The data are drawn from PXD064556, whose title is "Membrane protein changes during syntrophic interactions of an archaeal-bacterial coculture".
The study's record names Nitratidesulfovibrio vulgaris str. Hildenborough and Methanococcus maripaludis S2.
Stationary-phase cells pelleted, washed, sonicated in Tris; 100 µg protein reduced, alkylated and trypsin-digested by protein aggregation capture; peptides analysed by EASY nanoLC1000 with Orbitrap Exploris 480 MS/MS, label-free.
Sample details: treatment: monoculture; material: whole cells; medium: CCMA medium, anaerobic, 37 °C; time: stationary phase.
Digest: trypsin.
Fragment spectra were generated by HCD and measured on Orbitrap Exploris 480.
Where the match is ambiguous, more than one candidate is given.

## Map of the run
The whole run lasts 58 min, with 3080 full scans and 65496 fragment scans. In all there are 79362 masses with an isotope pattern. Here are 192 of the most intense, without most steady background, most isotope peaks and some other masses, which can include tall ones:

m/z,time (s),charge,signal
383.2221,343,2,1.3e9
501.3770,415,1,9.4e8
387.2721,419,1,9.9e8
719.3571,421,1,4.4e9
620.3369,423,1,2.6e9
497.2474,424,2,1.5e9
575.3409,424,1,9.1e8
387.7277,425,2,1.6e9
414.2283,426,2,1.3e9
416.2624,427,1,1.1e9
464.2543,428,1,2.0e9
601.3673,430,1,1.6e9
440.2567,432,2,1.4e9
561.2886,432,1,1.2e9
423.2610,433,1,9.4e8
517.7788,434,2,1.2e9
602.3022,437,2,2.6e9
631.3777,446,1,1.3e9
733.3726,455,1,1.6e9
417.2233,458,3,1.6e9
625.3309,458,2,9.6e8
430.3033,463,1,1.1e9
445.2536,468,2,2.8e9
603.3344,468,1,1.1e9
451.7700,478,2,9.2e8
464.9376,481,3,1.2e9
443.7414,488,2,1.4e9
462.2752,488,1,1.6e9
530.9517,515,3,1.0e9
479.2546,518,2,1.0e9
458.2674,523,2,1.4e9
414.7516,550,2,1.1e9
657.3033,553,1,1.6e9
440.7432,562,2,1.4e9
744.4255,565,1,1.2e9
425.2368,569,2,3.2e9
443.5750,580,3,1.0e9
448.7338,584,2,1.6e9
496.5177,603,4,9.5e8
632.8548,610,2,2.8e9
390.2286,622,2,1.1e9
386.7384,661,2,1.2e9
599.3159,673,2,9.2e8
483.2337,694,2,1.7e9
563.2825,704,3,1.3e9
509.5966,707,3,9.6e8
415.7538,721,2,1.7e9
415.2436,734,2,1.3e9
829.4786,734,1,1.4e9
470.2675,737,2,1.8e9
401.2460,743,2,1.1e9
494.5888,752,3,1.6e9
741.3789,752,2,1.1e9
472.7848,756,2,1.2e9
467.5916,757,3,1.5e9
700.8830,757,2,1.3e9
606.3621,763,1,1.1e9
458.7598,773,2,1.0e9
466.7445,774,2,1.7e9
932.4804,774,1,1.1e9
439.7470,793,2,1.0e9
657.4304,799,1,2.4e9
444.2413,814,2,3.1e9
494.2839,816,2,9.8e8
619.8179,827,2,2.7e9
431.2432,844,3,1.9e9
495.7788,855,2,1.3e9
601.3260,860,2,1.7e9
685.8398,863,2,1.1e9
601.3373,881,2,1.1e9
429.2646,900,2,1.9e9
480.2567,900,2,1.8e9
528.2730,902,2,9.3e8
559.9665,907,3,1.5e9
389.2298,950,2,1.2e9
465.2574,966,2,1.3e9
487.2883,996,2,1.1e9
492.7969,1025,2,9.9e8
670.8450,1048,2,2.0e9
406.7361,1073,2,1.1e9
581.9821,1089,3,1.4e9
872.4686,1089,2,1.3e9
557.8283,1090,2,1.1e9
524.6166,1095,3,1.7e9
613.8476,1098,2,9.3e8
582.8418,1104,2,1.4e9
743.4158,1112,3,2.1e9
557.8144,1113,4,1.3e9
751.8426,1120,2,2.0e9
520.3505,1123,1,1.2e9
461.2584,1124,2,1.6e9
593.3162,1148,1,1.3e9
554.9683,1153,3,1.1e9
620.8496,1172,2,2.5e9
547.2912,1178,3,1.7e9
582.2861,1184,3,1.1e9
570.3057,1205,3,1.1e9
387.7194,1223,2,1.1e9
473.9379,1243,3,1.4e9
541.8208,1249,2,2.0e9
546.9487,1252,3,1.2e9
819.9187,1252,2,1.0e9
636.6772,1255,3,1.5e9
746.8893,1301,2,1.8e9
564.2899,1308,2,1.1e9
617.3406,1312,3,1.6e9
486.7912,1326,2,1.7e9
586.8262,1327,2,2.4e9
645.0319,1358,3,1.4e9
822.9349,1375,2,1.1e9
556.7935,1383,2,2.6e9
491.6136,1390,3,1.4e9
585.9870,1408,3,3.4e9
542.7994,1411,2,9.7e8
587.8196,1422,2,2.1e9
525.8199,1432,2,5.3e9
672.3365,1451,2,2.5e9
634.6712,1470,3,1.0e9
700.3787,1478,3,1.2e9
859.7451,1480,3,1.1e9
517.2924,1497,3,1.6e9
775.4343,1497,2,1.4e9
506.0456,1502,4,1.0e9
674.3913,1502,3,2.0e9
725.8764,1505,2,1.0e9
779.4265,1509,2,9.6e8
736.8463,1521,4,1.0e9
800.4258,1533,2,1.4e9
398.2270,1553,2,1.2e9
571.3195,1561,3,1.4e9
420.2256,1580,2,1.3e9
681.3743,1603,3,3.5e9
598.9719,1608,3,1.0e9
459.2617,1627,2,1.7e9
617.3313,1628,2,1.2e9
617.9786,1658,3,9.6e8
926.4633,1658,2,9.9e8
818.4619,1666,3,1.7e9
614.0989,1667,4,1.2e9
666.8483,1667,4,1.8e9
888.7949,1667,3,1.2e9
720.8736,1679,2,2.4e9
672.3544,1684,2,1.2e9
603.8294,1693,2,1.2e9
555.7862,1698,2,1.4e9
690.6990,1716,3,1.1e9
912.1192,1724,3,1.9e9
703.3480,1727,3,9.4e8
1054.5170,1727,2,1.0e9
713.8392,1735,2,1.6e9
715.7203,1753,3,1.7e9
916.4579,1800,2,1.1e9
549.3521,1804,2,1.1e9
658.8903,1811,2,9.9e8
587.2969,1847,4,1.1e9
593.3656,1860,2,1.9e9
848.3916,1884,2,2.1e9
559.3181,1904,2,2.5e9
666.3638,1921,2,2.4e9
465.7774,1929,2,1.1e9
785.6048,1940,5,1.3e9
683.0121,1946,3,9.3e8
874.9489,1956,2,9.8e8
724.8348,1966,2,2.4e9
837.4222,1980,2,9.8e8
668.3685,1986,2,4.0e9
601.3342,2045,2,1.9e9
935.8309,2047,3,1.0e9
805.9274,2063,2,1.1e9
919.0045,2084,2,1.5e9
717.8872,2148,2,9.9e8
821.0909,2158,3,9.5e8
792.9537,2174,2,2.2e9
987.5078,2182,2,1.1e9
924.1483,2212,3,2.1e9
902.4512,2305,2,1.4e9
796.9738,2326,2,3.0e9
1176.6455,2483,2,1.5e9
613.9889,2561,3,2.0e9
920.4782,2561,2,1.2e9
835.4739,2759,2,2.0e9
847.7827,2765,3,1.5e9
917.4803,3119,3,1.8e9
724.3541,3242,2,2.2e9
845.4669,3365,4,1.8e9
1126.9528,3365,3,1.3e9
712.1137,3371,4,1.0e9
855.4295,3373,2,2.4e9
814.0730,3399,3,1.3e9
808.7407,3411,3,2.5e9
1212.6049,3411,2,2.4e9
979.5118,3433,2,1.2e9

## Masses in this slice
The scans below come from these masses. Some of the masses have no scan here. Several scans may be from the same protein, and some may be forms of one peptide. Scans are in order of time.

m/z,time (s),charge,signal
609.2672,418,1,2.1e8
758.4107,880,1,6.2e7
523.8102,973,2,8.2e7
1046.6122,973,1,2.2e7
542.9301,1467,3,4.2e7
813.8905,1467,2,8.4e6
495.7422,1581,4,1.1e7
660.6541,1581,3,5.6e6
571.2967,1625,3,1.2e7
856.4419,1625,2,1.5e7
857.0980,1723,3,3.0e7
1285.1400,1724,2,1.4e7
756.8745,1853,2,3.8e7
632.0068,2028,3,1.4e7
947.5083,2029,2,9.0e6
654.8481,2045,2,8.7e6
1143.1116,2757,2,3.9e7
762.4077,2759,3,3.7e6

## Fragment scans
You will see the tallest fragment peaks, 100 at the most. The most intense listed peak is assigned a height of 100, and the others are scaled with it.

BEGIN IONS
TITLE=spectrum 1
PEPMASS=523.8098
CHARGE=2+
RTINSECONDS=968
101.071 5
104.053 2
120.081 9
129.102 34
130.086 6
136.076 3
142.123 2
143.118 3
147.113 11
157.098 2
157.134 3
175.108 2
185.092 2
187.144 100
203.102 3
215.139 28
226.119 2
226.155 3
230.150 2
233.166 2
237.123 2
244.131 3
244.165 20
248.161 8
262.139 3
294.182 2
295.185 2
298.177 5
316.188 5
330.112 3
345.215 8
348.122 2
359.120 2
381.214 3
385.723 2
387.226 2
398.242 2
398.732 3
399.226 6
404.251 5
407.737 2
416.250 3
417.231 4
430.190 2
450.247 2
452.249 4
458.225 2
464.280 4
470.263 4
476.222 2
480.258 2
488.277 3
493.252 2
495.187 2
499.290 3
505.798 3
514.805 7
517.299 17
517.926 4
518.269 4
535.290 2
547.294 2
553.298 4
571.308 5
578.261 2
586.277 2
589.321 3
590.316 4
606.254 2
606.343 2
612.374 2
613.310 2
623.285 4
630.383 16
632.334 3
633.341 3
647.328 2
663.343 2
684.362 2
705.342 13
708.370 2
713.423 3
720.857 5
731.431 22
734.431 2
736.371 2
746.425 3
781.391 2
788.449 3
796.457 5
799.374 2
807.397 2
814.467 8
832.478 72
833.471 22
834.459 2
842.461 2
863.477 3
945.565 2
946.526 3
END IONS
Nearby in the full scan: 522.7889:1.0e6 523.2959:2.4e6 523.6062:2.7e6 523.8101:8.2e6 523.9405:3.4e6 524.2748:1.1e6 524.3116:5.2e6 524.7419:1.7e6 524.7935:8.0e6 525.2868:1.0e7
Peak assignments: 147.11 y1+, 244.17 y2+, 345.22 y3+, 416.25 y4+, 517.30 y5+, 630.38 y6+, 731.43 y7+, 832.48 y8+, 945.57 y9+, 215.14 b2+, 316.19 b3+, 417.23 b4+, 129.10 y1-H2O+, 130.09 y1-NH3+, 226.16 y2-H2O+, 398.24 y4-H2O+, 499.29 y5-H2O+, 612.37 y6-H2O+, 713.42 y7-H2O+, 814.47 y8-H2O+, 407.74 y8-H2O++, 464.28 y9-H2O++, 298.18 b3-H2O+, 399.23 b4-H2O+, 187.14 a2+, 514.81 precursor-H2O++, 175.11 internal TT-CO, 185.09 internal TT-H2O, 203.10 internal TT, 387.23 internal TITA
Best match: TLTTITATPK (high, 99%)
Protein: Acetylornithine aminotransferase (argD, Q6LY90)
Another precursor seems to contribute: KDTMFIKDADGVTK (3+), giving 244.13 b2+, 248.16 y2+, 404.25 y4+, 476.22 b4+, 590.32 y6+, 623.29 b5+, 705.34 y7+, 736.37 b6+, 946.53 y9+

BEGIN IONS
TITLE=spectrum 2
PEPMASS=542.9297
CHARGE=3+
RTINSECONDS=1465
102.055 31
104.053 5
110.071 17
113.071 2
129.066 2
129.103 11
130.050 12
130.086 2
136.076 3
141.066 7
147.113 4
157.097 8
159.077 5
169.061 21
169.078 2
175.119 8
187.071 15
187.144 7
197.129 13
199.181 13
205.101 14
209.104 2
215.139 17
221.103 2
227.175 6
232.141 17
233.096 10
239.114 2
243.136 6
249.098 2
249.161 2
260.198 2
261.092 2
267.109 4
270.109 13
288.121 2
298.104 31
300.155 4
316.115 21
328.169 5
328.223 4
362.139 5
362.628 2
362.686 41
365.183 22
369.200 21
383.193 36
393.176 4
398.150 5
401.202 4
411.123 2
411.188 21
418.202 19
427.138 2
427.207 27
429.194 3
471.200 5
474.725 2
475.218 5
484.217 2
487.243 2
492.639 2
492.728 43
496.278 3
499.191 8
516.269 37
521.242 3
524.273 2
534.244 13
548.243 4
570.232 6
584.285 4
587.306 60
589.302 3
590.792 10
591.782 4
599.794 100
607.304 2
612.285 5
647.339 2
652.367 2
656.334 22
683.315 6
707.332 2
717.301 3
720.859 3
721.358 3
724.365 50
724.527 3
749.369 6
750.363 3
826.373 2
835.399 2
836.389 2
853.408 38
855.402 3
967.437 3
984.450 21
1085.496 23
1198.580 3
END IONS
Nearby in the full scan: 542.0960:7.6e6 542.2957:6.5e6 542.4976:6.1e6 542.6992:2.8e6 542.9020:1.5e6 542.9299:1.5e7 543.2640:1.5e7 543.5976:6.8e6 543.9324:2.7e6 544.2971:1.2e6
Peak assignments: 175.12 y1+, 232.14 y2+, 369.20 y3+, 516.27 y4+, 587.31 y5+, 724.37 y6+, 362.69 y6++, 853.41 y7+, 427.21 y7++, 984.45 y8+, 492.73 y8++, 1085.50 y9+, 1198.58 y10+, 599.79 y10++, 656.33 y11++, 720.86 y12++, 749.37 y13++, 187.07 b2+, 316.12 b3+, 707.33 y6-NH3+, 835.40 y7-H2O+, 836.39 y7-NH3+, 418.20 y7-H2O++, 484.22 y8-NH3++, 534.24 y9-H2O++, 590.79 y10-H2O++, 169.06 b2-H2O+, 298.10 b3-H2O+, 411.19 b4-H2O+, 524.27 b5-H2O+, 102.06 a1+, 159.08 a2+, 288.12 a3+, 187.14 internal IT-CO, 197.13 internal IT-H2O, 199.18 internal II-CO, 205.10 internal TM-CO, 209.10 internal HA, 215.14 internal IT, 227.18 internal II, 233.10 internal TM, 239.11 internal EH-CO, 243.14 internal EI, 249.10 internal EH-H2O, 261.09 internal ME, 267.11 internal EH, 300.16 internal GEI, 328.22 internal IIT, 362.14 internal TME, 398.15 internal MEH, 104.05 immonium M, 110.07 immonium H, 721.36 y12++ isotope
Best match: EGEIITMEHAFHGR (high, 99%)
Protein: Acetylornithine aminotransferase (argD, Q6LY90)

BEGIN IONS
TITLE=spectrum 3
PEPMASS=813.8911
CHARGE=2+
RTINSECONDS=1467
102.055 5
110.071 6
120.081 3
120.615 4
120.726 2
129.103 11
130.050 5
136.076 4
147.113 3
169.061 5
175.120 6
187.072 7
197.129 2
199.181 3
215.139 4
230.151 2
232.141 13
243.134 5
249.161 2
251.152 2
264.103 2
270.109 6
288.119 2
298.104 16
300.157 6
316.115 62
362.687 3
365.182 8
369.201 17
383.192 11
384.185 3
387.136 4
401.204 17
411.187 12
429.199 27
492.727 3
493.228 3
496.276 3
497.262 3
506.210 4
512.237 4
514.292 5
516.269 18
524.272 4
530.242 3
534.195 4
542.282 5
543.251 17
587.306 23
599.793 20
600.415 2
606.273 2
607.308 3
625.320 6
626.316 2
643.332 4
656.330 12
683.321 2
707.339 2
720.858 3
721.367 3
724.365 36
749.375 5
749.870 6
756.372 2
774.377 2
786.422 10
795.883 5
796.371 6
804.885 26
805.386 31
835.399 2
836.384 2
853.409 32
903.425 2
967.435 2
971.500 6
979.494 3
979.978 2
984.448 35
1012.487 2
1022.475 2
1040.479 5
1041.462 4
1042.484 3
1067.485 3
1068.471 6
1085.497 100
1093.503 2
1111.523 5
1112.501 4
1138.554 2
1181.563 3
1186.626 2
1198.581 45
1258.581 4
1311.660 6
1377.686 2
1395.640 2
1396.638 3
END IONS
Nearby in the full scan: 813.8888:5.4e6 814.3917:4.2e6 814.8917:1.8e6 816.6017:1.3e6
Same neutral mass as scan 2, at another charge and at about the same time. The peaks in common include that scan's y7+, y8+, y8++, y9+, y10+, y10++, y12++ and y13++.
Peak assignments: 175.12 y1+, 232.14 y2+, 369.20 y3+, 516.27 y4+, 587.31 y5+, 724.37 y6+, 853.41 y7+, 984.45 y8+, 492.73 y8++, 1085.50 y9+, 543.25 y9++, 1198.58 y10+, 599.79 y10++, 1311.66 y11+, 720.86 y12++, 749.38 y13++, 187.07 b2+, 316.12 b3+, 429.20 b4+, 542.28 b5+, 643.33 b6+, 774.38 b7+, 1040.48 b9+, 1258.58 b11+, 1395.64 b12+, 707.34 y6-NH3+, 835.40 y7-H2O+, 836.38 y7-NH3+, 1067.49 y9-H2O+, 1068.47 y9-NH3+, 1181.56 y10-NH3+, 169.06 b2-H2O+, 298.10 b3-H2O+, 411.19 b4-H2O+, 524.27 b5-H2O+, 625.32 b6-H2O+, 1093.50 b10-H2O+, 102.06 a1+, 288.12 a3+, 401.20 a4+, 514.29 a5+, 804.89 precursor-H2O++, 197.13 internal IT-H2O, 215.14 internal IT, 243.13 internal EI, 300.16 internal GEI, 493.23 internal HAFH, 110.07 immonium H, 120.08 immonium F, 749.87 y13++ isotope, 805.39 precursor-H2O++ isotope, 1396.64 b12+ isotope
Best match: EGEIITMEHAFHGR (high, 99%)
Protein: Acetylornithine aminotransferase (argD, Q6LY90)

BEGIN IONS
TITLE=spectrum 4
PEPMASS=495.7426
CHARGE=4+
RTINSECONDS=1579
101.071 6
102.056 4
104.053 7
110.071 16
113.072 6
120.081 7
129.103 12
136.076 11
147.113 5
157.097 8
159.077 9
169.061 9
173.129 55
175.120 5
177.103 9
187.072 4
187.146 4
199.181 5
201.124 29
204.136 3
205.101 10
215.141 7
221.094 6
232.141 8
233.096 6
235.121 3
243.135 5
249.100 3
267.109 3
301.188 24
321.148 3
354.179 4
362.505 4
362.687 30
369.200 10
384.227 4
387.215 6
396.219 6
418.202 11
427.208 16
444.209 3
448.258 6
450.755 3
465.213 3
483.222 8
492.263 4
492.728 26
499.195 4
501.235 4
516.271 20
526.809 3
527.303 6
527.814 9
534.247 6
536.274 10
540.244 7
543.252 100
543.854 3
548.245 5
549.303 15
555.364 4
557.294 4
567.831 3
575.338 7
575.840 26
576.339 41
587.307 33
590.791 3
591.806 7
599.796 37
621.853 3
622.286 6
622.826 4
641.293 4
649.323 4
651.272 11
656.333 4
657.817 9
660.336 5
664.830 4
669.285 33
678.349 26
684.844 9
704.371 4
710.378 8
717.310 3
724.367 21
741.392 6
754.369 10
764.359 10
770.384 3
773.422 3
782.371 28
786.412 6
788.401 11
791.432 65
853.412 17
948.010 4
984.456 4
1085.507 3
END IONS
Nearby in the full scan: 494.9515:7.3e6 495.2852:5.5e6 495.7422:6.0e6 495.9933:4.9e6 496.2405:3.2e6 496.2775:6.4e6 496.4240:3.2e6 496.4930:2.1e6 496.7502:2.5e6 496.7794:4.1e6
Compared with scan 3, this peptide measures about 353.17 Da heavier. The peaks in common include that scan's y5+, y6+, y7+, y8+, y8++, y9+, y9++ and y10++. Shifted by that mass: scan 3's b2+ to 540.24 (b6+ here), b3+ to 669.29 (b7+ here), b4+ to 782.37 (b8+ here).
Peak assignments: 175.12 y1+, 232.14 y2+, 369.20 y3+, 516.27 y4+, 587.31 y5+, 724.37 y6+, 362.69 y6++, 853.41 y7+, 427.21 y7++, 984.46 y8+, 492.73 y8++, 1085.51 y9+, 543.25 y9++, 362.51 y9+++, 599.80 y10++, 656.33 y11++, 169.06 b2+, 354.18 b4+, 483.22 b5+, 540.24 b6+, 669.29 b7+, 782.37 b8+, 418.20 y7-H2O++, 534.25 y9-H2O++, 590.79 y10-H2O++, 651.27 b7-H2O+, 764.36 b8-H2O+, 641.29 a7+, 159.08 internal EG-CO, 187.07 internal EG, 187.15 internal IT-CO, 205.10 internal TM-CO, 215.14 internal IT, 233.10 internal TM, 243.14 internal EI, 249.10 internal EH-H2O, 267.11 internal EH, 444.21 internal KEGE, 499.20 internal TMEH, 102.06 immonium E, 104.05 immonium M, 110.07 immonium H, 120.08 immonium F
Best match: AN(-17.03)GKEGEIITMEHAFHGR (medium, 70%)
Protein: Acetylornithine aminotransferase (argD, Q6LY90), if the peptide is right

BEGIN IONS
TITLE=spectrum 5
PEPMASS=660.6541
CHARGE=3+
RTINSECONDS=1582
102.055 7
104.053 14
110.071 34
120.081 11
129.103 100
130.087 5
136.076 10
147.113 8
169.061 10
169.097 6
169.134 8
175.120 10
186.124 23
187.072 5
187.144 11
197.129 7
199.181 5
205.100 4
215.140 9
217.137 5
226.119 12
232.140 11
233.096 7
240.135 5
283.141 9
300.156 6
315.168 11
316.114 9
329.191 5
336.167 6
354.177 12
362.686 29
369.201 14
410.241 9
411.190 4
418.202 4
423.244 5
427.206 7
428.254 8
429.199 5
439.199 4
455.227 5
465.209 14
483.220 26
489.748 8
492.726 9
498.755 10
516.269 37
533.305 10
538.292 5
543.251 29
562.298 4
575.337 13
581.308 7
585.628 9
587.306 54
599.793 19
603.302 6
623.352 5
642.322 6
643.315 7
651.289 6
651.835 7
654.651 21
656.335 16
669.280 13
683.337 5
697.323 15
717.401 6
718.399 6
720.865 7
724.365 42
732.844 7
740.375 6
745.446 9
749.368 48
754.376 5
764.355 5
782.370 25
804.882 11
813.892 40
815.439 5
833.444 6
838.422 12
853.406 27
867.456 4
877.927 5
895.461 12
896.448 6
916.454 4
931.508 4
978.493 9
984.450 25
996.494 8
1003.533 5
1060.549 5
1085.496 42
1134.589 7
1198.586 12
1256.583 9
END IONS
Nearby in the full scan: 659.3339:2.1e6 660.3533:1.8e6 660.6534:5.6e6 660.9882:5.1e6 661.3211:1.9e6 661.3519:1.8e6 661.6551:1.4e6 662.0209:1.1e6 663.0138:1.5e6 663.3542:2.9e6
Compared with scan 3, this peptide measures about 353.17 Da heavier. Recurring here: scan 3's y8+, y8++, y9+, y9++, y10+, y10++, y12++ and y13++. Moved by the same mass: that scan's b3+ to 669.28 (b7+ here), b4+ to 782.37 (b8+ here), b5+ to 895.46 (b9+ here), b6+ to 996.49 (b10+ here).
Peak assignments: 175.12 y1+, 232.14 y2+, 369.20 y3+, 516.27 y4+, 587.31 y5+, 724.37 y6+, 362.69 y6++, 853.41 y7+, 427.21 y7++, 984.45 y8+, 492.73 y8++, 1085.50 y9+, 543.25 y9++, 1198.59 y10+, 599.79 y10++, 656.34 y11++, 720.87 y12++, 749.37 y13++, 813.89 y14++, 877.93 y15++, 585.63 y15+++, 169.06 b2+, 354.18 b4+, 483.22 b5+, 669.28 b7+, 782.37 b8+, 895.46 b9+, 996.49 b10+, 498.76 b10++, 1256.58 b12+, 697.32 b13++, 732.84 b14++, 418.20 y7-H2O++, 804.88 y14-H2O++, 336.17 b4-H2O+, 465.21 b5-H2O+, 764.36 b8-H2O+, 978.49 b10-H2O+, 489.75 b10-H2O++, 455.23 a5+, 754.38 a8+, 867.46 a9+, 654.65 precursor-H2O+++, 186.12 internal GK, 187.07 internal EG, 187.14 internal IT-CO, 197.13 internal IT-H2O, 205.10 internal TM-CO, 215.14 internal IT, 233.10 internal TM, 283.14 internal N(-17.03)GK, 300.16 internal GEI, 315.17 internal GKE, 316.11 internal EGE, 429.20 internal EGEI, 102.06 immonium E, 104.05 immonium M, 110.07 immonium H, 120.08 immonium F
Best match: AN(-17.03)GKEGEIITMEHAFHGR (medium, 70%)
Protein: Acetylornithine aminotransferase (argD, Q6LY90), if the peptide is right

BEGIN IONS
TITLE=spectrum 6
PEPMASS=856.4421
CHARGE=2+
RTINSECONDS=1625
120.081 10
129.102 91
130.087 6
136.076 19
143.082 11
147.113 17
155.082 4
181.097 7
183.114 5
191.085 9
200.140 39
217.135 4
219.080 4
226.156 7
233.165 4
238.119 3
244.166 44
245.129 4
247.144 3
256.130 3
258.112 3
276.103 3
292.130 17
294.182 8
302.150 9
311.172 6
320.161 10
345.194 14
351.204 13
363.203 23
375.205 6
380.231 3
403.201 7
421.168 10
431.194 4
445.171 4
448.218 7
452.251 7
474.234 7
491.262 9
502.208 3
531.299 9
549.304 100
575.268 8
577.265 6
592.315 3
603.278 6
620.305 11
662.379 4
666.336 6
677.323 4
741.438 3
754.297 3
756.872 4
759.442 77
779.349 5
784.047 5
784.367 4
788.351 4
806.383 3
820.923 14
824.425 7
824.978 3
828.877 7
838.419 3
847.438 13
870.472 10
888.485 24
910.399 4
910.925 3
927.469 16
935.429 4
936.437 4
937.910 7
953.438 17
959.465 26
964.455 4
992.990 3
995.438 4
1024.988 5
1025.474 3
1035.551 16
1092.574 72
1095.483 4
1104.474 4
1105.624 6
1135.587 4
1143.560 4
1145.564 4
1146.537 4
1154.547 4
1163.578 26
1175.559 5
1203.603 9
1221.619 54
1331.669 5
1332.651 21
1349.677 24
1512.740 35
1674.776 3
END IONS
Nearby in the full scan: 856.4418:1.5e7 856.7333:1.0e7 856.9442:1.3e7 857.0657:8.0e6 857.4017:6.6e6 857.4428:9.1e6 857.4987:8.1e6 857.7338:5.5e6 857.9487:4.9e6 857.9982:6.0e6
Peak assignments: 147.11 y1+, 294.18 y2+, 351.20 y3+, 452.25 y4+, 549.30 y5+, 759.44 y7+, 888.49 y8+, 1035.55 y9+, 1092.57 y10+, 1221.62 y11+, 1349.68 y12+, 1512.74 y13+, 756.87 y13++, 820.92 y14++, 200.14 b2+, 363.20 b3+, 491.26 b4+, 620.31 b5+, 677.32 b6+, 953.44 b8+, 1163.58 b10+, 129.10 y1-H2O+, 130.09 y1-NH3+, 531.30 y5-H2O+, 741.44 y7-H2O+, 870.47 y8-H2O+, 1203.60 y11-H2O+, 1331.67 y12-H2O+, 1332.65 y12-NH3+, 666.34 y12-H2O++, 183.11 b2-NH3+, 345.19 b3-H2O+, 474.23 b4-NH3+, 603.28 b5-NH3+, 806.38 b7-H2O+, 935.43 b8-H2O+, 1145.56 b10-H2O+, 1135.59 a10+, 847.44 precursor-H2O++, 238.12 internal PTG-H2O, 256.13 internal PTG, 258.11 internal QE, 292.13 internal YQ, 403.20 internal PTGF, 431.19 internal GFEP, 120.08 immonium F, 136.08 immonium Y, 936.44 b8-H2O+ isotope
Best match: AKYQEGFEPLPTGFK (high, 99%)
Protein: Acetylornithine aminotransferase (argD, Q6LY90)

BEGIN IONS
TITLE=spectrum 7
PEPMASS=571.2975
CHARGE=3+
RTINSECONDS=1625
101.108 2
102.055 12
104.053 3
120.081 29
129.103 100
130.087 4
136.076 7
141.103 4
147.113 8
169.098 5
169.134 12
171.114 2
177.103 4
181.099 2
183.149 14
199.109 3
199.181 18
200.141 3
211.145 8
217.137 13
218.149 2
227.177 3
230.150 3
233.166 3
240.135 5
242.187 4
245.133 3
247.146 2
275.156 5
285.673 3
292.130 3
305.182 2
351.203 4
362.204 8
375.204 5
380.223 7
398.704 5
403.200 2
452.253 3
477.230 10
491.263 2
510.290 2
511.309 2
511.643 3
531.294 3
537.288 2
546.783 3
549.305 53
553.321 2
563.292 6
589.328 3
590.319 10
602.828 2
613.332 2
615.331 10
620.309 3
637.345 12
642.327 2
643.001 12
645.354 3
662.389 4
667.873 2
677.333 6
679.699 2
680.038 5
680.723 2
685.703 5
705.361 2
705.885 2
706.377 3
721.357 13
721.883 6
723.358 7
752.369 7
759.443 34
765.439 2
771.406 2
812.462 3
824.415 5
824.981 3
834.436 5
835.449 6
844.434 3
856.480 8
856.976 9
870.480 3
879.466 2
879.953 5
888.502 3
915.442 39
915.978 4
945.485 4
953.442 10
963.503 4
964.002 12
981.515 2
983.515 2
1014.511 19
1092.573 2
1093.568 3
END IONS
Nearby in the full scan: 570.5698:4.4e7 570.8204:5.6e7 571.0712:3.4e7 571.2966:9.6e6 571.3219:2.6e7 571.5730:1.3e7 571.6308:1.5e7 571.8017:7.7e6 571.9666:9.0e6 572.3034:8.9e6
Same neutral mass as scan 6, in a different charge state and at about the same time. Shared peaks include scan 6's b6+, b8+, y1+, y3+, y4+, y5+, y7+ and y10+.
Peak assignments: 147.11 y1+, 351.20 y3+, 452.25 y4+, 549.31 y5+, 275.16 y5++, 662.39 y6+, 759.44 y7+, 380.22 y7++, 1092.57 y10+, 200.14 b2+, 491.26 b4+, 620.31 b5+, 677.33 b6+, 953.44 b8+, 477.23 b8++, 129.10 y1-H2O+, 130.09 y1-NH3+, 531.29 y5-H2O+, 645.35 y6-NH3+, 870.48 y8-H2O+, 403.20 internal PTGF, 613.33 internal PLPTGF, 101.11 immonium K, 102.06 immonium E, 120.08 immonium F, 136.08 immonium Y, 1093.57 y10+ isotope
Best match: AKYQEGFEPLPTGFK (high, 99%)
Protein: Acetylornithine aminotransferase (argD, Q6LY90)
Another precursor seems to contribute: LLKPAAFEKGDKFIMLDGSAK (4+), giving 218.15 y2+, 227.18 b2+, 305.18 y3+, 362.20 y4+, 590.32 y6+, 721.36 y7+, 834.44 y8+, 981.52 y9+

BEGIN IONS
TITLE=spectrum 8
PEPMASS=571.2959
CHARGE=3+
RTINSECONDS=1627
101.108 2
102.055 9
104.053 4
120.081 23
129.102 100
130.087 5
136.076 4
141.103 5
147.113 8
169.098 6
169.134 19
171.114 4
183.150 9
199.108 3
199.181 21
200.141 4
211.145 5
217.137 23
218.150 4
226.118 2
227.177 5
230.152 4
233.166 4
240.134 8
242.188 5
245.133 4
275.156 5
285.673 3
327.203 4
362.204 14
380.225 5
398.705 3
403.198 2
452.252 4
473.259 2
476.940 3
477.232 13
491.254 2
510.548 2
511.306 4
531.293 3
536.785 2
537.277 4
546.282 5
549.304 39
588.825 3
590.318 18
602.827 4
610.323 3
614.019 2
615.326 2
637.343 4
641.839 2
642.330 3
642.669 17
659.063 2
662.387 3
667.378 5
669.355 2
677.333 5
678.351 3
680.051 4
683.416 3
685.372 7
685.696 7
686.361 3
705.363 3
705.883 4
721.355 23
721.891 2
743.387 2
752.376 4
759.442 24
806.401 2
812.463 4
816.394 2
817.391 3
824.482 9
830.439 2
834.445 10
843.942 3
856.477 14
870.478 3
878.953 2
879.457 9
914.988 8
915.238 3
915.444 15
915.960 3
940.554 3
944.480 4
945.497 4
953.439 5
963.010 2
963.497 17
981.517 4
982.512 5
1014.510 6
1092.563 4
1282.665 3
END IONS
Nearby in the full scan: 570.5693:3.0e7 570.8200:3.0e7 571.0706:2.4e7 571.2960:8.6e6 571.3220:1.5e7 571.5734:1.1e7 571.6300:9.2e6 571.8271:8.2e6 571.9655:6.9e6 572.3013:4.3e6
Same neutral mass as scan 6, at another charge and at about the same time. The peaks in common include scan 6's b2+, b6+, b8+, y1+, y4+, y5+ and y7+.
Peak assignments: 147.11 y1+, 452.25 y4+, 549.30 y5+, 275.16 y5++, 662.39 y6+, 759.44 y7+, 380.23 y7++, 200.14 b2+, 677.33 b6+, 953.44 b8+, 129.10 y1-H2O+, 130.09 y1-NH3+, 531.29 y5-H2O+, 870.48 y8-H2O+, 403.20 internal PTGF, 101.11 immonium K, 102.06 immonium E, 120.08 immonium F, 136.08 immonium Y
Best match: AKYQEGFEPLPTGFK (high, 99%)
Protein: Acetylornithine aminotransferase (argD, Q6LY90)
Another precursor seems to contribute: LLKPAAFEKGDKFIMLDGSAK (4+), giving 218.15 y2+, 227.18 b2+, 362.20 y4+, 477.23 y5+, 590.32 y6+, 721.36 y7+, 834.45 y8+

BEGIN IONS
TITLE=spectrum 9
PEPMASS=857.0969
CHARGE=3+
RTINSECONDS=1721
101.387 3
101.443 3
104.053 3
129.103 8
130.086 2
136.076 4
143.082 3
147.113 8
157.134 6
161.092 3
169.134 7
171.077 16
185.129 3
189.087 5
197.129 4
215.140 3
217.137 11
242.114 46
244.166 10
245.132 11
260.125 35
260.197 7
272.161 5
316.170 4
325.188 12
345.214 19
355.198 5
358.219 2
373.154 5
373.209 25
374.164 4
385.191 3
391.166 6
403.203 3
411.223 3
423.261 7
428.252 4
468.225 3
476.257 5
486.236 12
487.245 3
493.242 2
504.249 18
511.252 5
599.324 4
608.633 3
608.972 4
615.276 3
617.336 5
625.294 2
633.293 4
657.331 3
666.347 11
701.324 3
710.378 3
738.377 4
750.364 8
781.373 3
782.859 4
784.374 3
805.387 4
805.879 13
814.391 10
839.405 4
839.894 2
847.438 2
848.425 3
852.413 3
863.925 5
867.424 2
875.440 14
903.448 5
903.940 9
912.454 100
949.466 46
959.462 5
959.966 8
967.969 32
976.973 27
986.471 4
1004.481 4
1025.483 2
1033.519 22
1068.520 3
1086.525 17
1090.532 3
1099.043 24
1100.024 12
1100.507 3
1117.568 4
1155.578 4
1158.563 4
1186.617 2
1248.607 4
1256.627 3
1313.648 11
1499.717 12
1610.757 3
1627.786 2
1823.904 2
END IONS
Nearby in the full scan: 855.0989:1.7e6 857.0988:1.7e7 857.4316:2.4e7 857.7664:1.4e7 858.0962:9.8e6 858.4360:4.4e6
Peak assignments: 147.11 y1+, 260.20 y2+, 423.26 y3+, 666.35 y5+, 781.37 y6+, 852.41 y7+, 949.47 y8+, 1086.53 y9+, 657.33 y12++, 1499.72 y14+, 750.36 y14++, 1627.79 y15+, 814.39 y15++, 863.93 y16++, 1823.90 y17+, 912.45 y17++, 976.97 y18++, 1033.52 y19++, 1099.04 y20++, 1155.58 y21++, 189.09 b2+, 260.13 b3+, 373.21 b4+, 504.25 b5+, 617.34 b6+, 1256.63 b12+, 1313.65 b13+, 129.10 y1-H2O+, 130.09 y1-NH3+, 1068.52 y9-H2O+, 1610.76 y15-NH3+, 805.39 y15-H2O++, 805.88 y15-NH3++, 903.45 y17-H2O++, 903.94 y17-NH3++, 967.97 y18-H2O++, 1090.53 y20-NH3++, 171.08 b2-H2O+, 242.11 b3-H2O+, 355.20 b4-H2O+, 486.24 b5-H2O+, 599.32 b6-H2O+, 161.09 a2+, 345.21 a4+, 476.26 a5+, 157.13 internal AI-CO, 169.13 internal PV-CO, 185.13 internal AI, 197.13 internal PV, 217.14 internal IM-CO, 245.13 internal IM, 272.16 internal SAI, 316.17 internal AIM, 325.19 internal PVQ, 358.22 internal IMI, 403.20 internal SAIM, 511.25 internal PVQGE, 104.05 immonium M, 136.08 immonium Y
Best match: TSAIMIEPVQGEGGIHPADNEYLK (high, 99%)
Protein: Acetylornithine aminotransferase (argD, Q6LY90)

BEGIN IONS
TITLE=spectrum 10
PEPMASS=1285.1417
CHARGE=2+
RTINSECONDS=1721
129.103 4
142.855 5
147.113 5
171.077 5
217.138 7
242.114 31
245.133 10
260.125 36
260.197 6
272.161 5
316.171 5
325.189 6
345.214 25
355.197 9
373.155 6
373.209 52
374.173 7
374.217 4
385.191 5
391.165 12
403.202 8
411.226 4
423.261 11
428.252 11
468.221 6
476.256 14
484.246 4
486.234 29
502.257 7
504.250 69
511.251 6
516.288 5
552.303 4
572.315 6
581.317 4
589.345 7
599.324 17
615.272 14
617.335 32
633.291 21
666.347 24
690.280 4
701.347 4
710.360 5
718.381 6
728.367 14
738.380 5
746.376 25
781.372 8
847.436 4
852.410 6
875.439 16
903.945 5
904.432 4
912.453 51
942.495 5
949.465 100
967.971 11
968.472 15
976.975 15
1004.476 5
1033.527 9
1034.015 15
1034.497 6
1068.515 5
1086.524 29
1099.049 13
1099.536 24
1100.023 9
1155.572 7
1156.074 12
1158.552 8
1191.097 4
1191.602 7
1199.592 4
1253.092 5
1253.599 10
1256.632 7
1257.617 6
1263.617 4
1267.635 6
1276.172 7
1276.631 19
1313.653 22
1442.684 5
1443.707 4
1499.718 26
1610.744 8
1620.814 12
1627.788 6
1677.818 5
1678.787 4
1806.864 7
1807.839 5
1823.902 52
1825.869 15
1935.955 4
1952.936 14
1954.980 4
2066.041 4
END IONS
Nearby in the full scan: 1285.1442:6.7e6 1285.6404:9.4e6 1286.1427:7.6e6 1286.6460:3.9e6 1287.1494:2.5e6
Same neutral mass as scan 9, in a different charge state and at about the same time. Shared peaks include scan 9's y14+, y15+, y17+, y17++, y18++, y19++, y20++ and y21++.
Peak assignments: 147.11 y1+, 260.20 y2+, 423.26 y3+, 552.30 y4+, 666.35 y5+, 781.37 y6+, 852.41 y7+, 949.47 y8+, 1086.52 y9+, 1199.59 y10+, 1442.68 y13+, 1499.72 y14+, 1627.79 y15+, 1823.90 y17+, 912.45 y17++, 1952.94 y18+, 976.98 y18++, 2066.04 y19+, 1033.53 y19++, 1099.05 y20++, 1155.57 y21++, 1191.10 y22++, 260.13 b3+, 373.21 b4+, 504.25 b5+, 617.34 b6+, 746.38 b7+, 942.50 b9+, 1256.63 b12+, 1313.65 b13+, 1620.81 b16+, 129.10 y1-H2O+, 1068.52 y9-H2O+, 1610.74 y15-NH3+, 1806.86 y17-NH3+, 903.95 y17-NH3++, 967.97 y18-H2O++, 968.47 y18-NH3++, 171.08 b2-H2O+, 242.11 b3-H2O+, 355.20 b4-H2O+, 486.23 b5-H2O+, 599.32 b6-H2O+, 728.37 b7-H2O+, 345.21 a4+, 476.26 a5+, 718.38 a7+, 1276.63 precursor-NH3++, 217.14 internal IM-CO, 245.13 internal IM, 272.16 internal SAI, 316.17 internal AIM, 325.19 internal PVQ, 374.17 internal MIE, 403.20 internal SAIM, 511.25 internal PVQGE, 1156.07 y21++ isotope, 1191.60 y22++ isotope
Best match: TSAIMIEPVQGEGGIHPADNEYLK (high, 99%)
Protein: Acetylornithine aminotransferase (argD, Q6LY90)

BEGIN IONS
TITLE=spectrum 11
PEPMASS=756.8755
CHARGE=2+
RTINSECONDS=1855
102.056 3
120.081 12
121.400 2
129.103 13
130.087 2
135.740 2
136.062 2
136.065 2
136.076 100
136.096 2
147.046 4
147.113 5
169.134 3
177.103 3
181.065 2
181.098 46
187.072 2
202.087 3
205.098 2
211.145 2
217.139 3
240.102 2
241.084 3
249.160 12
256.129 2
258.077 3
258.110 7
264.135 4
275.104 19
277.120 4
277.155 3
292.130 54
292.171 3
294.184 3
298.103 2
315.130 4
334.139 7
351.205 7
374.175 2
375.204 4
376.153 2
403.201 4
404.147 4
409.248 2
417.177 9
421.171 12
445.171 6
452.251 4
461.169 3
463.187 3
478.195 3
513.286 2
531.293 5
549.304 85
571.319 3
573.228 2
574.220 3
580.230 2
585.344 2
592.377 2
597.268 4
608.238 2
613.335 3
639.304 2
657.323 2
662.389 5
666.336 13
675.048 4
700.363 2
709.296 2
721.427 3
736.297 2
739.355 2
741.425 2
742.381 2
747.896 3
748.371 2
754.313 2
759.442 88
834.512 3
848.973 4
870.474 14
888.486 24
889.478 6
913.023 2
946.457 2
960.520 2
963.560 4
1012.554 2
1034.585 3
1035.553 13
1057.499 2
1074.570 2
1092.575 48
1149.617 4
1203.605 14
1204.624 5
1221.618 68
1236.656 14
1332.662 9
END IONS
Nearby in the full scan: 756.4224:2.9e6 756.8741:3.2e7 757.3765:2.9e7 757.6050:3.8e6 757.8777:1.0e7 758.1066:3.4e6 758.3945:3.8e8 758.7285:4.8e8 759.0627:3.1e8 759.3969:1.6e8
Against scan 8, this peptide measures about 199.13 Da lighter. Recurring here: that scan's y1+, y4+, y5+, y6+ and y7+. Moved by the same mass: scan 8's b6+ to 478.20 (b4+ here), b8+ to 754.31 (b6+ here).
Peak assignments: 147.11 y1+, 294.18 y2+, 351.21 y3+, 452.25 y4+, 549.30 y5+, 662.39 y6+, 759.44 y7+, 888.49 y8+, 1035.55 y9+, 1092.58 y10+, 1221.62 y11+, 292.13 b2+, 421.17 b3+, 478.20 b4+, 754.31 b6+, 129.10 y1-H2O+, 130.09 y1-NH3+, 277.16 y2-NH3+, 531.29 y5-H2O+, 741.43 y7-H2O+, 870.47 y8-H2O+, 1074.57 y10-H2O+, 1203.61 y11-H2O+, 1332.66 y12-NH3+, 666.34 y12-H2O++, 275.10 b2-NH3+, 404.15 b3-NH3+, 461.17 b4-NH3+, 608.24 b5-NH3+, 736.30 b6-H2O+, 264.14 a2+, 177.10 internal GF-CO, 187.07 internal EG, 205.10 internal GF, 211.15 internal PL, 256.13 internal PTG, 258.11 internal QE, 277.12 internal FE, 315.13 internal QEG, 334.14 internal EGF, 403.20 internal PTGF, 409.25 internal PLPT, 463.19 internal EGFE, 613.34 internal PLPTGF, 102.06 immonium E, 120.08 immonium F, 136.08 immonium Y
Best match: YQEGFEPLPTGFK (high, 99%)
Protein: Acetylornithine aminotransferase (argD, Q6LY90)
Another precursor seems to contribute: LYSDAEIEGFLKK (2+), giving 721.43 y6+, 834.51 y7+, 1034.59 y9+, 1149.62 y10+, 1236.66 y11+

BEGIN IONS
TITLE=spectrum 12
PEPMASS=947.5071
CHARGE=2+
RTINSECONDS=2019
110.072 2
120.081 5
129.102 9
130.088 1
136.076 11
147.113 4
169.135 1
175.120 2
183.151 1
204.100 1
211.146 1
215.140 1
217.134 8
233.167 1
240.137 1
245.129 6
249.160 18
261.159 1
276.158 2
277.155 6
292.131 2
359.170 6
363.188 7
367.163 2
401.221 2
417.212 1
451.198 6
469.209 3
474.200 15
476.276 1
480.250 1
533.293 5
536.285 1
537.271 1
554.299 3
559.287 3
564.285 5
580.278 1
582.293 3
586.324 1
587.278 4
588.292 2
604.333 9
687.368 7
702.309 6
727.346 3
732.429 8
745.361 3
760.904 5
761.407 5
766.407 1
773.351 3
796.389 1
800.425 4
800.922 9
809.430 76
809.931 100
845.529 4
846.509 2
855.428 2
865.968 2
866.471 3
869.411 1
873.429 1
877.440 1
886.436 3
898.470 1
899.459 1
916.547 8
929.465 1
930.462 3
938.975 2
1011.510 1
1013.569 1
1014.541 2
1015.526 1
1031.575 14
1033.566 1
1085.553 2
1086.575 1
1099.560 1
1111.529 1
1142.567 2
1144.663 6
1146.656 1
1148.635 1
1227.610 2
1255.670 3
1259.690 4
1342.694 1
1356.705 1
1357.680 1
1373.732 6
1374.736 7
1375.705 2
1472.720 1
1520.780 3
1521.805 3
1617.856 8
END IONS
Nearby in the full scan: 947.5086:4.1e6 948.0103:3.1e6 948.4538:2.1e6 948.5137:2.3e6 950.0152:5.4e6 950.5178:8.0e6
Peak assignments: 147.11 y1+, 276.16 y2+, 363.19 y3+, 476.28 y4+, 533.29 y5+, 604.33 y6+, 732.43 y7+, 916.55 y9+, 1031.58 y10+, 1144.66 y11+, 1259.69 y12+, 1373.73 y13+, 687.37 y13++, 760.90 y14++, 1617.86 y15+, 809.43 y15++, 865.97 y16++, 277.16 b2+, 766.41 b14++, 809.93 b15++, 129.10 y1-H2O+, 130.09 y1-NH3+, 586.32 y6-H2O+, 1013.57 y10-H2O+, 1014.54 y10-NH3+, 1356.71 y13-NH3+, 800.43 y15-H2O++, 800.92 b15-H2O++, 249.16 a2+, 183.15 internal IP-CO, 211.15 internal IP, 217.13 internal PF-CO, 245.13 internal PF, 359.17 internal PFN, 474.20 internal PFND, 702.31 internal PFNDID, 120.08 immonium F, 136.08 immonium Y, 761.41 y14++ isotope, 866.47 y16++ isotope, 1374.74 y13+ isotope
Best match: YIPFNDIDALKAGISEK (high, 99%)
Protein: Acetylornithine aminotransferase (argD, Q6LY90)

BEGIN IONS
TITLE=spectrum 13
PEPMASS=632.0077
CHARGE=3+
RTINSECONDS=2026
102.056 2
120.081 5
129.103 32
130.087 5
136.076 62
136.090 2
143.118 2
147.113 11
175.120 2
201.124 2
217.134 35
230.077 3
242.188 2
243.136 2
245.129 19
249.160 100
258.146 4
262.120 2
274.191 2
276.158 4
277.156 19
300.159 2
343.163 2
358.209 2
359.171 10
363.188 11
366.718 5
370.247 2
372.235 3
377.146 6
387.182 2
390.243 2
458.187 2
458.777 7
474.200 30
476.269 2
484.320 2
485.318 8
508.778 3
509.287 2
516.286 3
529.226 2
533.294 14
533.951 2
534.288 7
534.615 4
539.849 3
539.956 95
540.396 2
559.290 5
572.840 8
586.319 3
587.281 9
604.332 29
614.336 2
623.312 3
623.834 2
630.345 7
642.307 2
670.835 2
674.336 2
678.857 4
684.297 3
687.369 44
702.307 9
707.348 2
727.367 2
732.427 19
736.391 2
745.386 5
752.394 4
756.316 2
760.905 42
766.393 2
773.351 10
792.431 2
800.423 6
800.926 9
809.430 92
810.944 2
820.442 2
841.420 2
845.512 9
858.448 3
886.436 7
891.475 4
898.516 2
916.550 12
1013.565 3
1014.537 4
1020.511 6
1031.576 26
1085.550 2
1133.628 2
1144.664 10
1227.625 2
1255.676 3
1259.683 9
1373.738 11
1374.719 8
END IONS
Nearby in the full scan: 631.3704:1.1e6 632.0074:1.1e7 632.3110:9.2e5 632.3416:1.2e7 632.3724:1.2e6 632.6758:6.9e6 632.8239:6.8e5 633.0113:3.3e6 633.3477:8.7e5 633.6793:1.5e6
Same neutral mass as scan 12, at another charge and at about the same time. The peaks in common include scan 12's y9+, y10+, y11+, y12+, y13+, y13++, y14++ and y15++.
Peak assignments: 147.11 y1+, 276.16 y2+, 363.19 y3+, 476.27 y4+, 533.29 y5+, 604.33 y6+, 732.43 y7+, 366.72 y7++, 845.51 y8+, 916.55 y9+, 458.78 y9++, 1031.58 y10+, 516.29 y10++, 1144.66 y11+, 572.84 y11++, 1259.68 y12+, 630.35 y12++, 1373.74 y13+, 687.37 y13++, 760.91 y14++, 809.43 y15++, 539.96 y15+++, 277.16 b2+, 129.10 y1-H2O+, 130.09 y1-NH3+, 258.15 y2-H2O+, 586.32 y6-H2O+, 358.21 y7-NH3++, 1013.57 y10-H2O+, 1014.54 y10-NH3+, 678.86 y13-NH3++, 752.39 y14-NH3++, 800.42 y15-H2O++, 800.93 b15-H2O++, 249.16 a2+, 201.12 internal IS, 217.13 internal PF-CO, 230.08 internal ND, 242.19 internal LK, 245.13 internal PF, 262.12 internal FN, 343.16 internal NDI, 359.17 internal PFN, 370.25 internal LKAG, 377.15 internal FND, 458.19 internal NDID, 474.20 internal PFND, 587.28 internal PFNDI, 702.31 internal PFNDID, 102.06 immonium E, 120.08 immonium F, 136.08 immonium Y
Best match: YIPFNDIDALKAGISEK (high, 99%)
Protein: Acetylornithine aminotransferase (argD, Q6LY90)

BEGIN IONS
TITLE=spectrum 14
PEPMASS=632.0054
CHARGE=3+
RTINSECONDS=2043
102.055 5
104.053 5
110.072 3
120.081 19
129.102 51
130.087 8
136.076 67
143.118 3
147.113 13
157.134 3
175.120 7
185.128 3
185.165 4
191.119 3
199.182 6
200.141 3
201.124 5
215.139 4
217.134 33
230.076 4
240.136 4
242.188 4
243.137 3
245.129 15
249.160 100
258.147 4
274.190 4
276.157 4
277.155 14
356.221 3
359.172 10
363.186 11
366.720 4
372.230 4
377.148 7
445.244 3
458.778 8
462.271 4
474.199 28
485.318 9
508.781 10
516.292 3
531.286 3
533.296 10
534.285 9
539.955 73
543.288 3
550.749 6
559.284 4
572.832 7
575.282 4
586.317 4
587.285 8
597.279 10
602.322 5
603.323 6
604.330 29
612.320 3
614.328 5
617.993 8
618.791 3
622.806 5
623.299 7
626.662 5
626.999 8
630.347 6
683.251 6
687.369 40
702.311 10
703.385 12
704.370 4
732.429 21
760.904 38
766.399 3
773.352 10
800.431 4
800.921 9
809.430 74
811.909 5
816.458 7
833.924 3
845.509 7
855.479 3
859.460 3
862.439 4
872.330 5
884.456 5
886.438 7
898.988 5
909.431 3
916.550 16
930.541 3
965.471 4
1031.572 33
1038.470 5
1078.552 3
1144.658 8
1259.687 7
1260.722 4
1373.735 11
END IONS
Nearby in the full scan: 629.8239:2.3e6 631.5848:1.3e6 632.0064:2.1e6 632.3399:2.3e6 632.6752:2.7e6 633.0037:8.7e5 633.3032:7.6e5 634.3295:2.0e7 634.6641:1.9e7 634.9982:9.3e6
The same neutral mass as scan 12, at another charge and at about the same time. Shared peaks include scan 12's y9+, y10+, y11+, y12+, y13+, y13++, y14++ and y15++.
Peak assignments: 147.11 y1+, 276.16 y2+, 363.19 y3+, 533.30 y5+, 604.33 y6+, 732.43 y7+, 366.72 y7++, 845.51 y8+, 916.55 y9+, 458.78 y9++, 1031.57 y10+, 516.29 y10++, 1144.66 y11+, 572.83 y11++, 1259.69 y12+, 630.35 y12++, 1373.74 y13+, 687.37 y13++, 760.90 y14++, 809.43 y15++, 539.96 y15+++, 277.16 b2+, 129.10 y1-H2O+, 130.09 y1-NH3+, 258.15 y2-H2O+, 586.32 y6-H2O+, 800.43 y15-H2O++, 800.92 b15-H2O++, 249.16 a2+, 157.13 internal AL-CO, 185.13 internal AL, 200.14 internal KA, 201.12 internal IS, 217.13 internal PF-CO, 230.08 internal ND, 242.19 internal LK, 245.13 internal PF, 359.17 internal PFN, 377.15 internal FND, 474.20 internal PFND, 587.29 internal PFNDI, 702.31 internal PFNDID, 102.06 immonium E, 120.08 immonium F, 136.08 immonium Y
Best match: YIPFNDIDALKAGISEK (high, 99%)
Protein: Acetylornithine aminotransferase (argD, Q6LY90)

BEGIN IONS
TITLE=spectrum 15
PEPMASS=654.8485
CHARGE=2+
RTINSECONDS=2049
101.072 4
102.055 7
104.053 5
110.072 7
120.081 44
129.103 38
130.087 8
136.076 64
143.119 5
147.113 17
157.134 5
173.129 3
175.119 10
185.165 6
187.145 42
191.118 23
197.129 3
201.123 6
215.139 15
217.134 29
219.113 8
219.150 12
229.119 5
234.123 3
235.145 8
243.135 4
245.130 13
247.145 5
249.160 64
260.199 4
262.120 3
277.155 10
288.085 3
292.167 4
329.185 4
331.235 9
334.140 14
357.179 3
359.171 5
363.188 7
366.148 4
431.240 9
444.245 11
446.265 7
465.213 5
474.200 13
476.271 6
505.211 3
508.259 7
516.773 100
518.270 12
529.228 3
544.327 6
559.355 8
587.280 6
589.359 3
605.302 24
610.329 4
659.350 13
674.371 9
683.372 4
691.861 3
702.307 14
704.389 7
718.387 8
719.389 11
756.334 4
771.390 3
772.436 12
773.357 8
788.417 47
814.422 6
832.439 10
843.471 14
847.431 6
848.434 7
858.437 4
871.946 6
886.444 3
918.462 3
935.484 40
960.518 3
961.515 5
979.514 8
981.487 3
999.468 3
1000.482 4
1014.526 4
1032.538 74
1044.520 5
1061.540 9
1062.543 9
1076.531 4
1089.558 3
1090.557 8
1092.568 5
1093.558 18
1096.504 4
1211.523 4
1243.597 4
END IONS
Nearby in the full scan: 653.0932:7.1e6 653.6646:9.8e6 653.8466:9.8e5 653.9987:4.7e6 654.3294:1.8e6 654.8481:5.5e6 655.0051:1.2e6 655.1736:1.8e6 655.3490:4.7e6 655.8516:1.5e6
Against scan 14, this peptide measures about 585.31 Da lighter. The peaks in common include scan 14's b2+ and y1+. Shifted by that mass: that scan's y8+ to 260.20 (y2+ here), y9+ to 331.24 (y3+ here), y10+ to 446.27 (y4+ here), y12+ to 674.37 (y6+ here), y13+ to 788.42 (y7+ here).
Peak assignments: 147.11 y1+, 260.20 y2+, 331.24 y3+, 446.27 y4+, 674.37 y6+, 788.42 y7+, 935.48 y8+, 1032.54 y9+, 516.77 y9++, 277.16 b2+, 129.10 y1-H2O+, 130.09 y1-NH3+, 771.39 y7-NH3+, 918.46 y8-NH3+, 1014.53 y9-H2O+, 508.26 y9-NH3++, 249.16 a2+, 201.12 internal DI-CO, 217.13 internal PF-CO, 229.12 internal DI, 234.12 internal FN-CO, 245.13 internal PF, 262.12 internal FN, 359.17 internal PFN, 474.20 internal PFND, 587.28 internal PFNDI, 702.31 internal PFNDID, 120.08 immonium F, 136.08 immonium Y
Best match: YIPFNDIDALK (high, 99%)
Protein: Acetylornithine aminotransferase (argD, Q6LY90)
Another precursor seems to contribute: AFDLMYKELEISSGAQR (3+), giving 175.12 y1+, 219.11 b2+, 334.14 b3+, 431.24 y4+, 518.27 y5+, 605.30 y6+, 718.39 y7+, 847.43 y8+, 960.52 y9+, 1089.56 y10+

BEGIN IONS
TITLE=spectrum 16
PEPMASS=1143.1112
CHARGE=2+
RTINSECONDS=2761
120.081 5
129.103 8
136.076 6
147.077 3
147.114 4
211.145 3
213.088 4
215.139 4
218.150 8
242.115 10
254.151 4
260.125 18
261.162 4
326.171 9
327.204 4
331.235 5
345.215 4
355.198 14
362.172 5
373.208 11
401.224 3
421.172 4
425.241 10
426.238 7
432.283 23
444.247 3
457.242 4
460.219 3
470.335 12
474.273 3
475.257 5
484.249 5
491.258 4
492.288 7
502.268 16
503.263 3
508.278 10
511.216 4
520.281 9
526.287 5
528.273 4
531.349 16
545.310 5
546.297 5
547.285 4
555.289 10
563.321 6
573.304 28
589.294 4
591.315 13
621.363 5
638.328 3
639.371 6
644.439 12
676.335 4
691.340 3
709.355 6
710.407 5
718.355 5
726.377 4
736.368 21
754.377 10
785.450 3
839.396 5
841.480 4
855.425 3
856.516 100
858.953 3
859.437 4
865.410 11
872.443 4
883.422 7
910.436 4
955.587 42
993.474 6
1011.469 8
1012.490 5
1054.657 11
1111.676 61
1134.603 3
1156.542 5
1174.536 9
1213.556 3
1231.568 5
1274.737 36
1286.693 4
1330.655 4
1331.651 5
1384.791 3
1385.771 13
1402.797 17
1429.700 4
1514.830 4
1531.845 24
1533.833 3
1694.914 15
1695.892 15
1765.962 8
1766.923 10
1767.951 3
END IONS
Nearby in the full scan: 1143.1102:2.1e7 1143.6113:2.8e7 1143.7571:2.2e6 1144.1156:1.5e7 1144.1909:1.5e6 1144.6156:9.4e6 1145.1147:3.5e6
Peak assignments: 147.11 y1+, 218.15 y2+, 331.24 y3+, 432.28 y4+, 531.35 y5+, 644.44 y6+, 856.52 y8+, 955.59 y9+, 1054.66 y10+, 1111.68 y11+, 1274.74 y12+, 1402.80 y13+, 1531.85 y14+, 1694.91 y15+, 1765.96 y16+, 260.13 b3+, 373.21 b4+, 520.28 b5+, 591.32 b6+, 754.38 b7+, 883.42 b8+, 1011.47 b9+, 1174.54 b10+, 1231.57 b11+, 1330.66 b12+, 1429.70 b13+, 129.10 y1-H2O+, 1384.79 y13-H2O+, 1385.77 y13-NH3+, 1514.83 y14-NH3+, 242.12 b3-H2O+, 355.20 b4-H2O+, 502.27 b5-H2O+, 573.30 b6-H2O+, 736.37 b7-H2O+, 865.41 b8-H2O+, 993.47 b9-H2O+, 1156.54 b10-H2O+, 1213.56 b11-H2O+, 345.22 a4+, 563.32 a6+, 855.43 a8+, 1134.60 precursor-NH3++, 213.09 internal PD, 215.14 internal TL, 261.16 internal LF, 326.17 internal PDI, 421.17 internal YEQ, 425.24 internal VPDI, 526.29 internal PDIVT, 639.37 internal PDIVTL, 120.08 immonium F, 136.08 immonium Y, 1331.65 b12+ isotope
Best match: TGTLFAYEQYGVVPDIVTLAK (high, 99%)
Protein: Acetylornithine aminotransferase (argD, Q6LY90)

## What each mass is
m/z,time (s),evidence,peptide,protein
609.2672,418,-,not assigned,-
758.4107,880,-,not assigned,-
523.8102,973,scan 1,TLTTITATPK,argD
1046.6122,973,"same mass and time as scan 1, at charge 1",TLTTITATPK,argD
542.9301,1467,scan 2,EGEIITMEHAFHGR,argD
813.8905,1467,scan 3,EGEIITMEHAFHGR,argD
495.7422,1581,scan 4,AN(-17.03)GKEGEIITMEHAFHGR (uncertain),"argD, if the peptide is right"
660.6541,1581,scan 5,AN(-17.03)GKEGEIITMEHAFHGR (uncertain),"argD, if the peptide is right"
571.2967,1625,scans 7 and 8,AKYQEGFEPLPTGFK,argD
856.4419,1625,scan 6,AKYQEGFEPLPTGFK,argD
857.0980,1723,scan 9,TSAIMIEPVQGEGGIHPADNEYLK,argD
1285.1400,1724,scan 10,TSAIMIEPVQGEGGIHPADNEYLK,argD
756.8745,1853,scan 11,YQEGFEPLPTGFK,argD
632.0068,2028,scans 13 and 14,YIPFNDIDALKAGISEK,argD
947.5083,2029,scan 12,YIPFNDIDALKAGISEK,argD
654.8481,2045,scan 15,YIPFNDIDALK,argD
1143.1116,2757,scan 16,TGTLFAYEQYGVVPDIVTLAK,argD
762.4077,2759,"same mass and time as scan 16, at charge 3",TGTLFAYEQYGVVPDIVTLAK,argD

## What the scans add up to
- Scans 1, 2, 3, 6, 7, 8, 9, 10, 11, 12, 13, 14, 15 and 16: 8 peptides of Acetylornithine aminotransferase (argD, Q6LY90). These scans cover residues 129-208 and 233-253 of its 395 residues. Scans 4 and 5 may belong here too.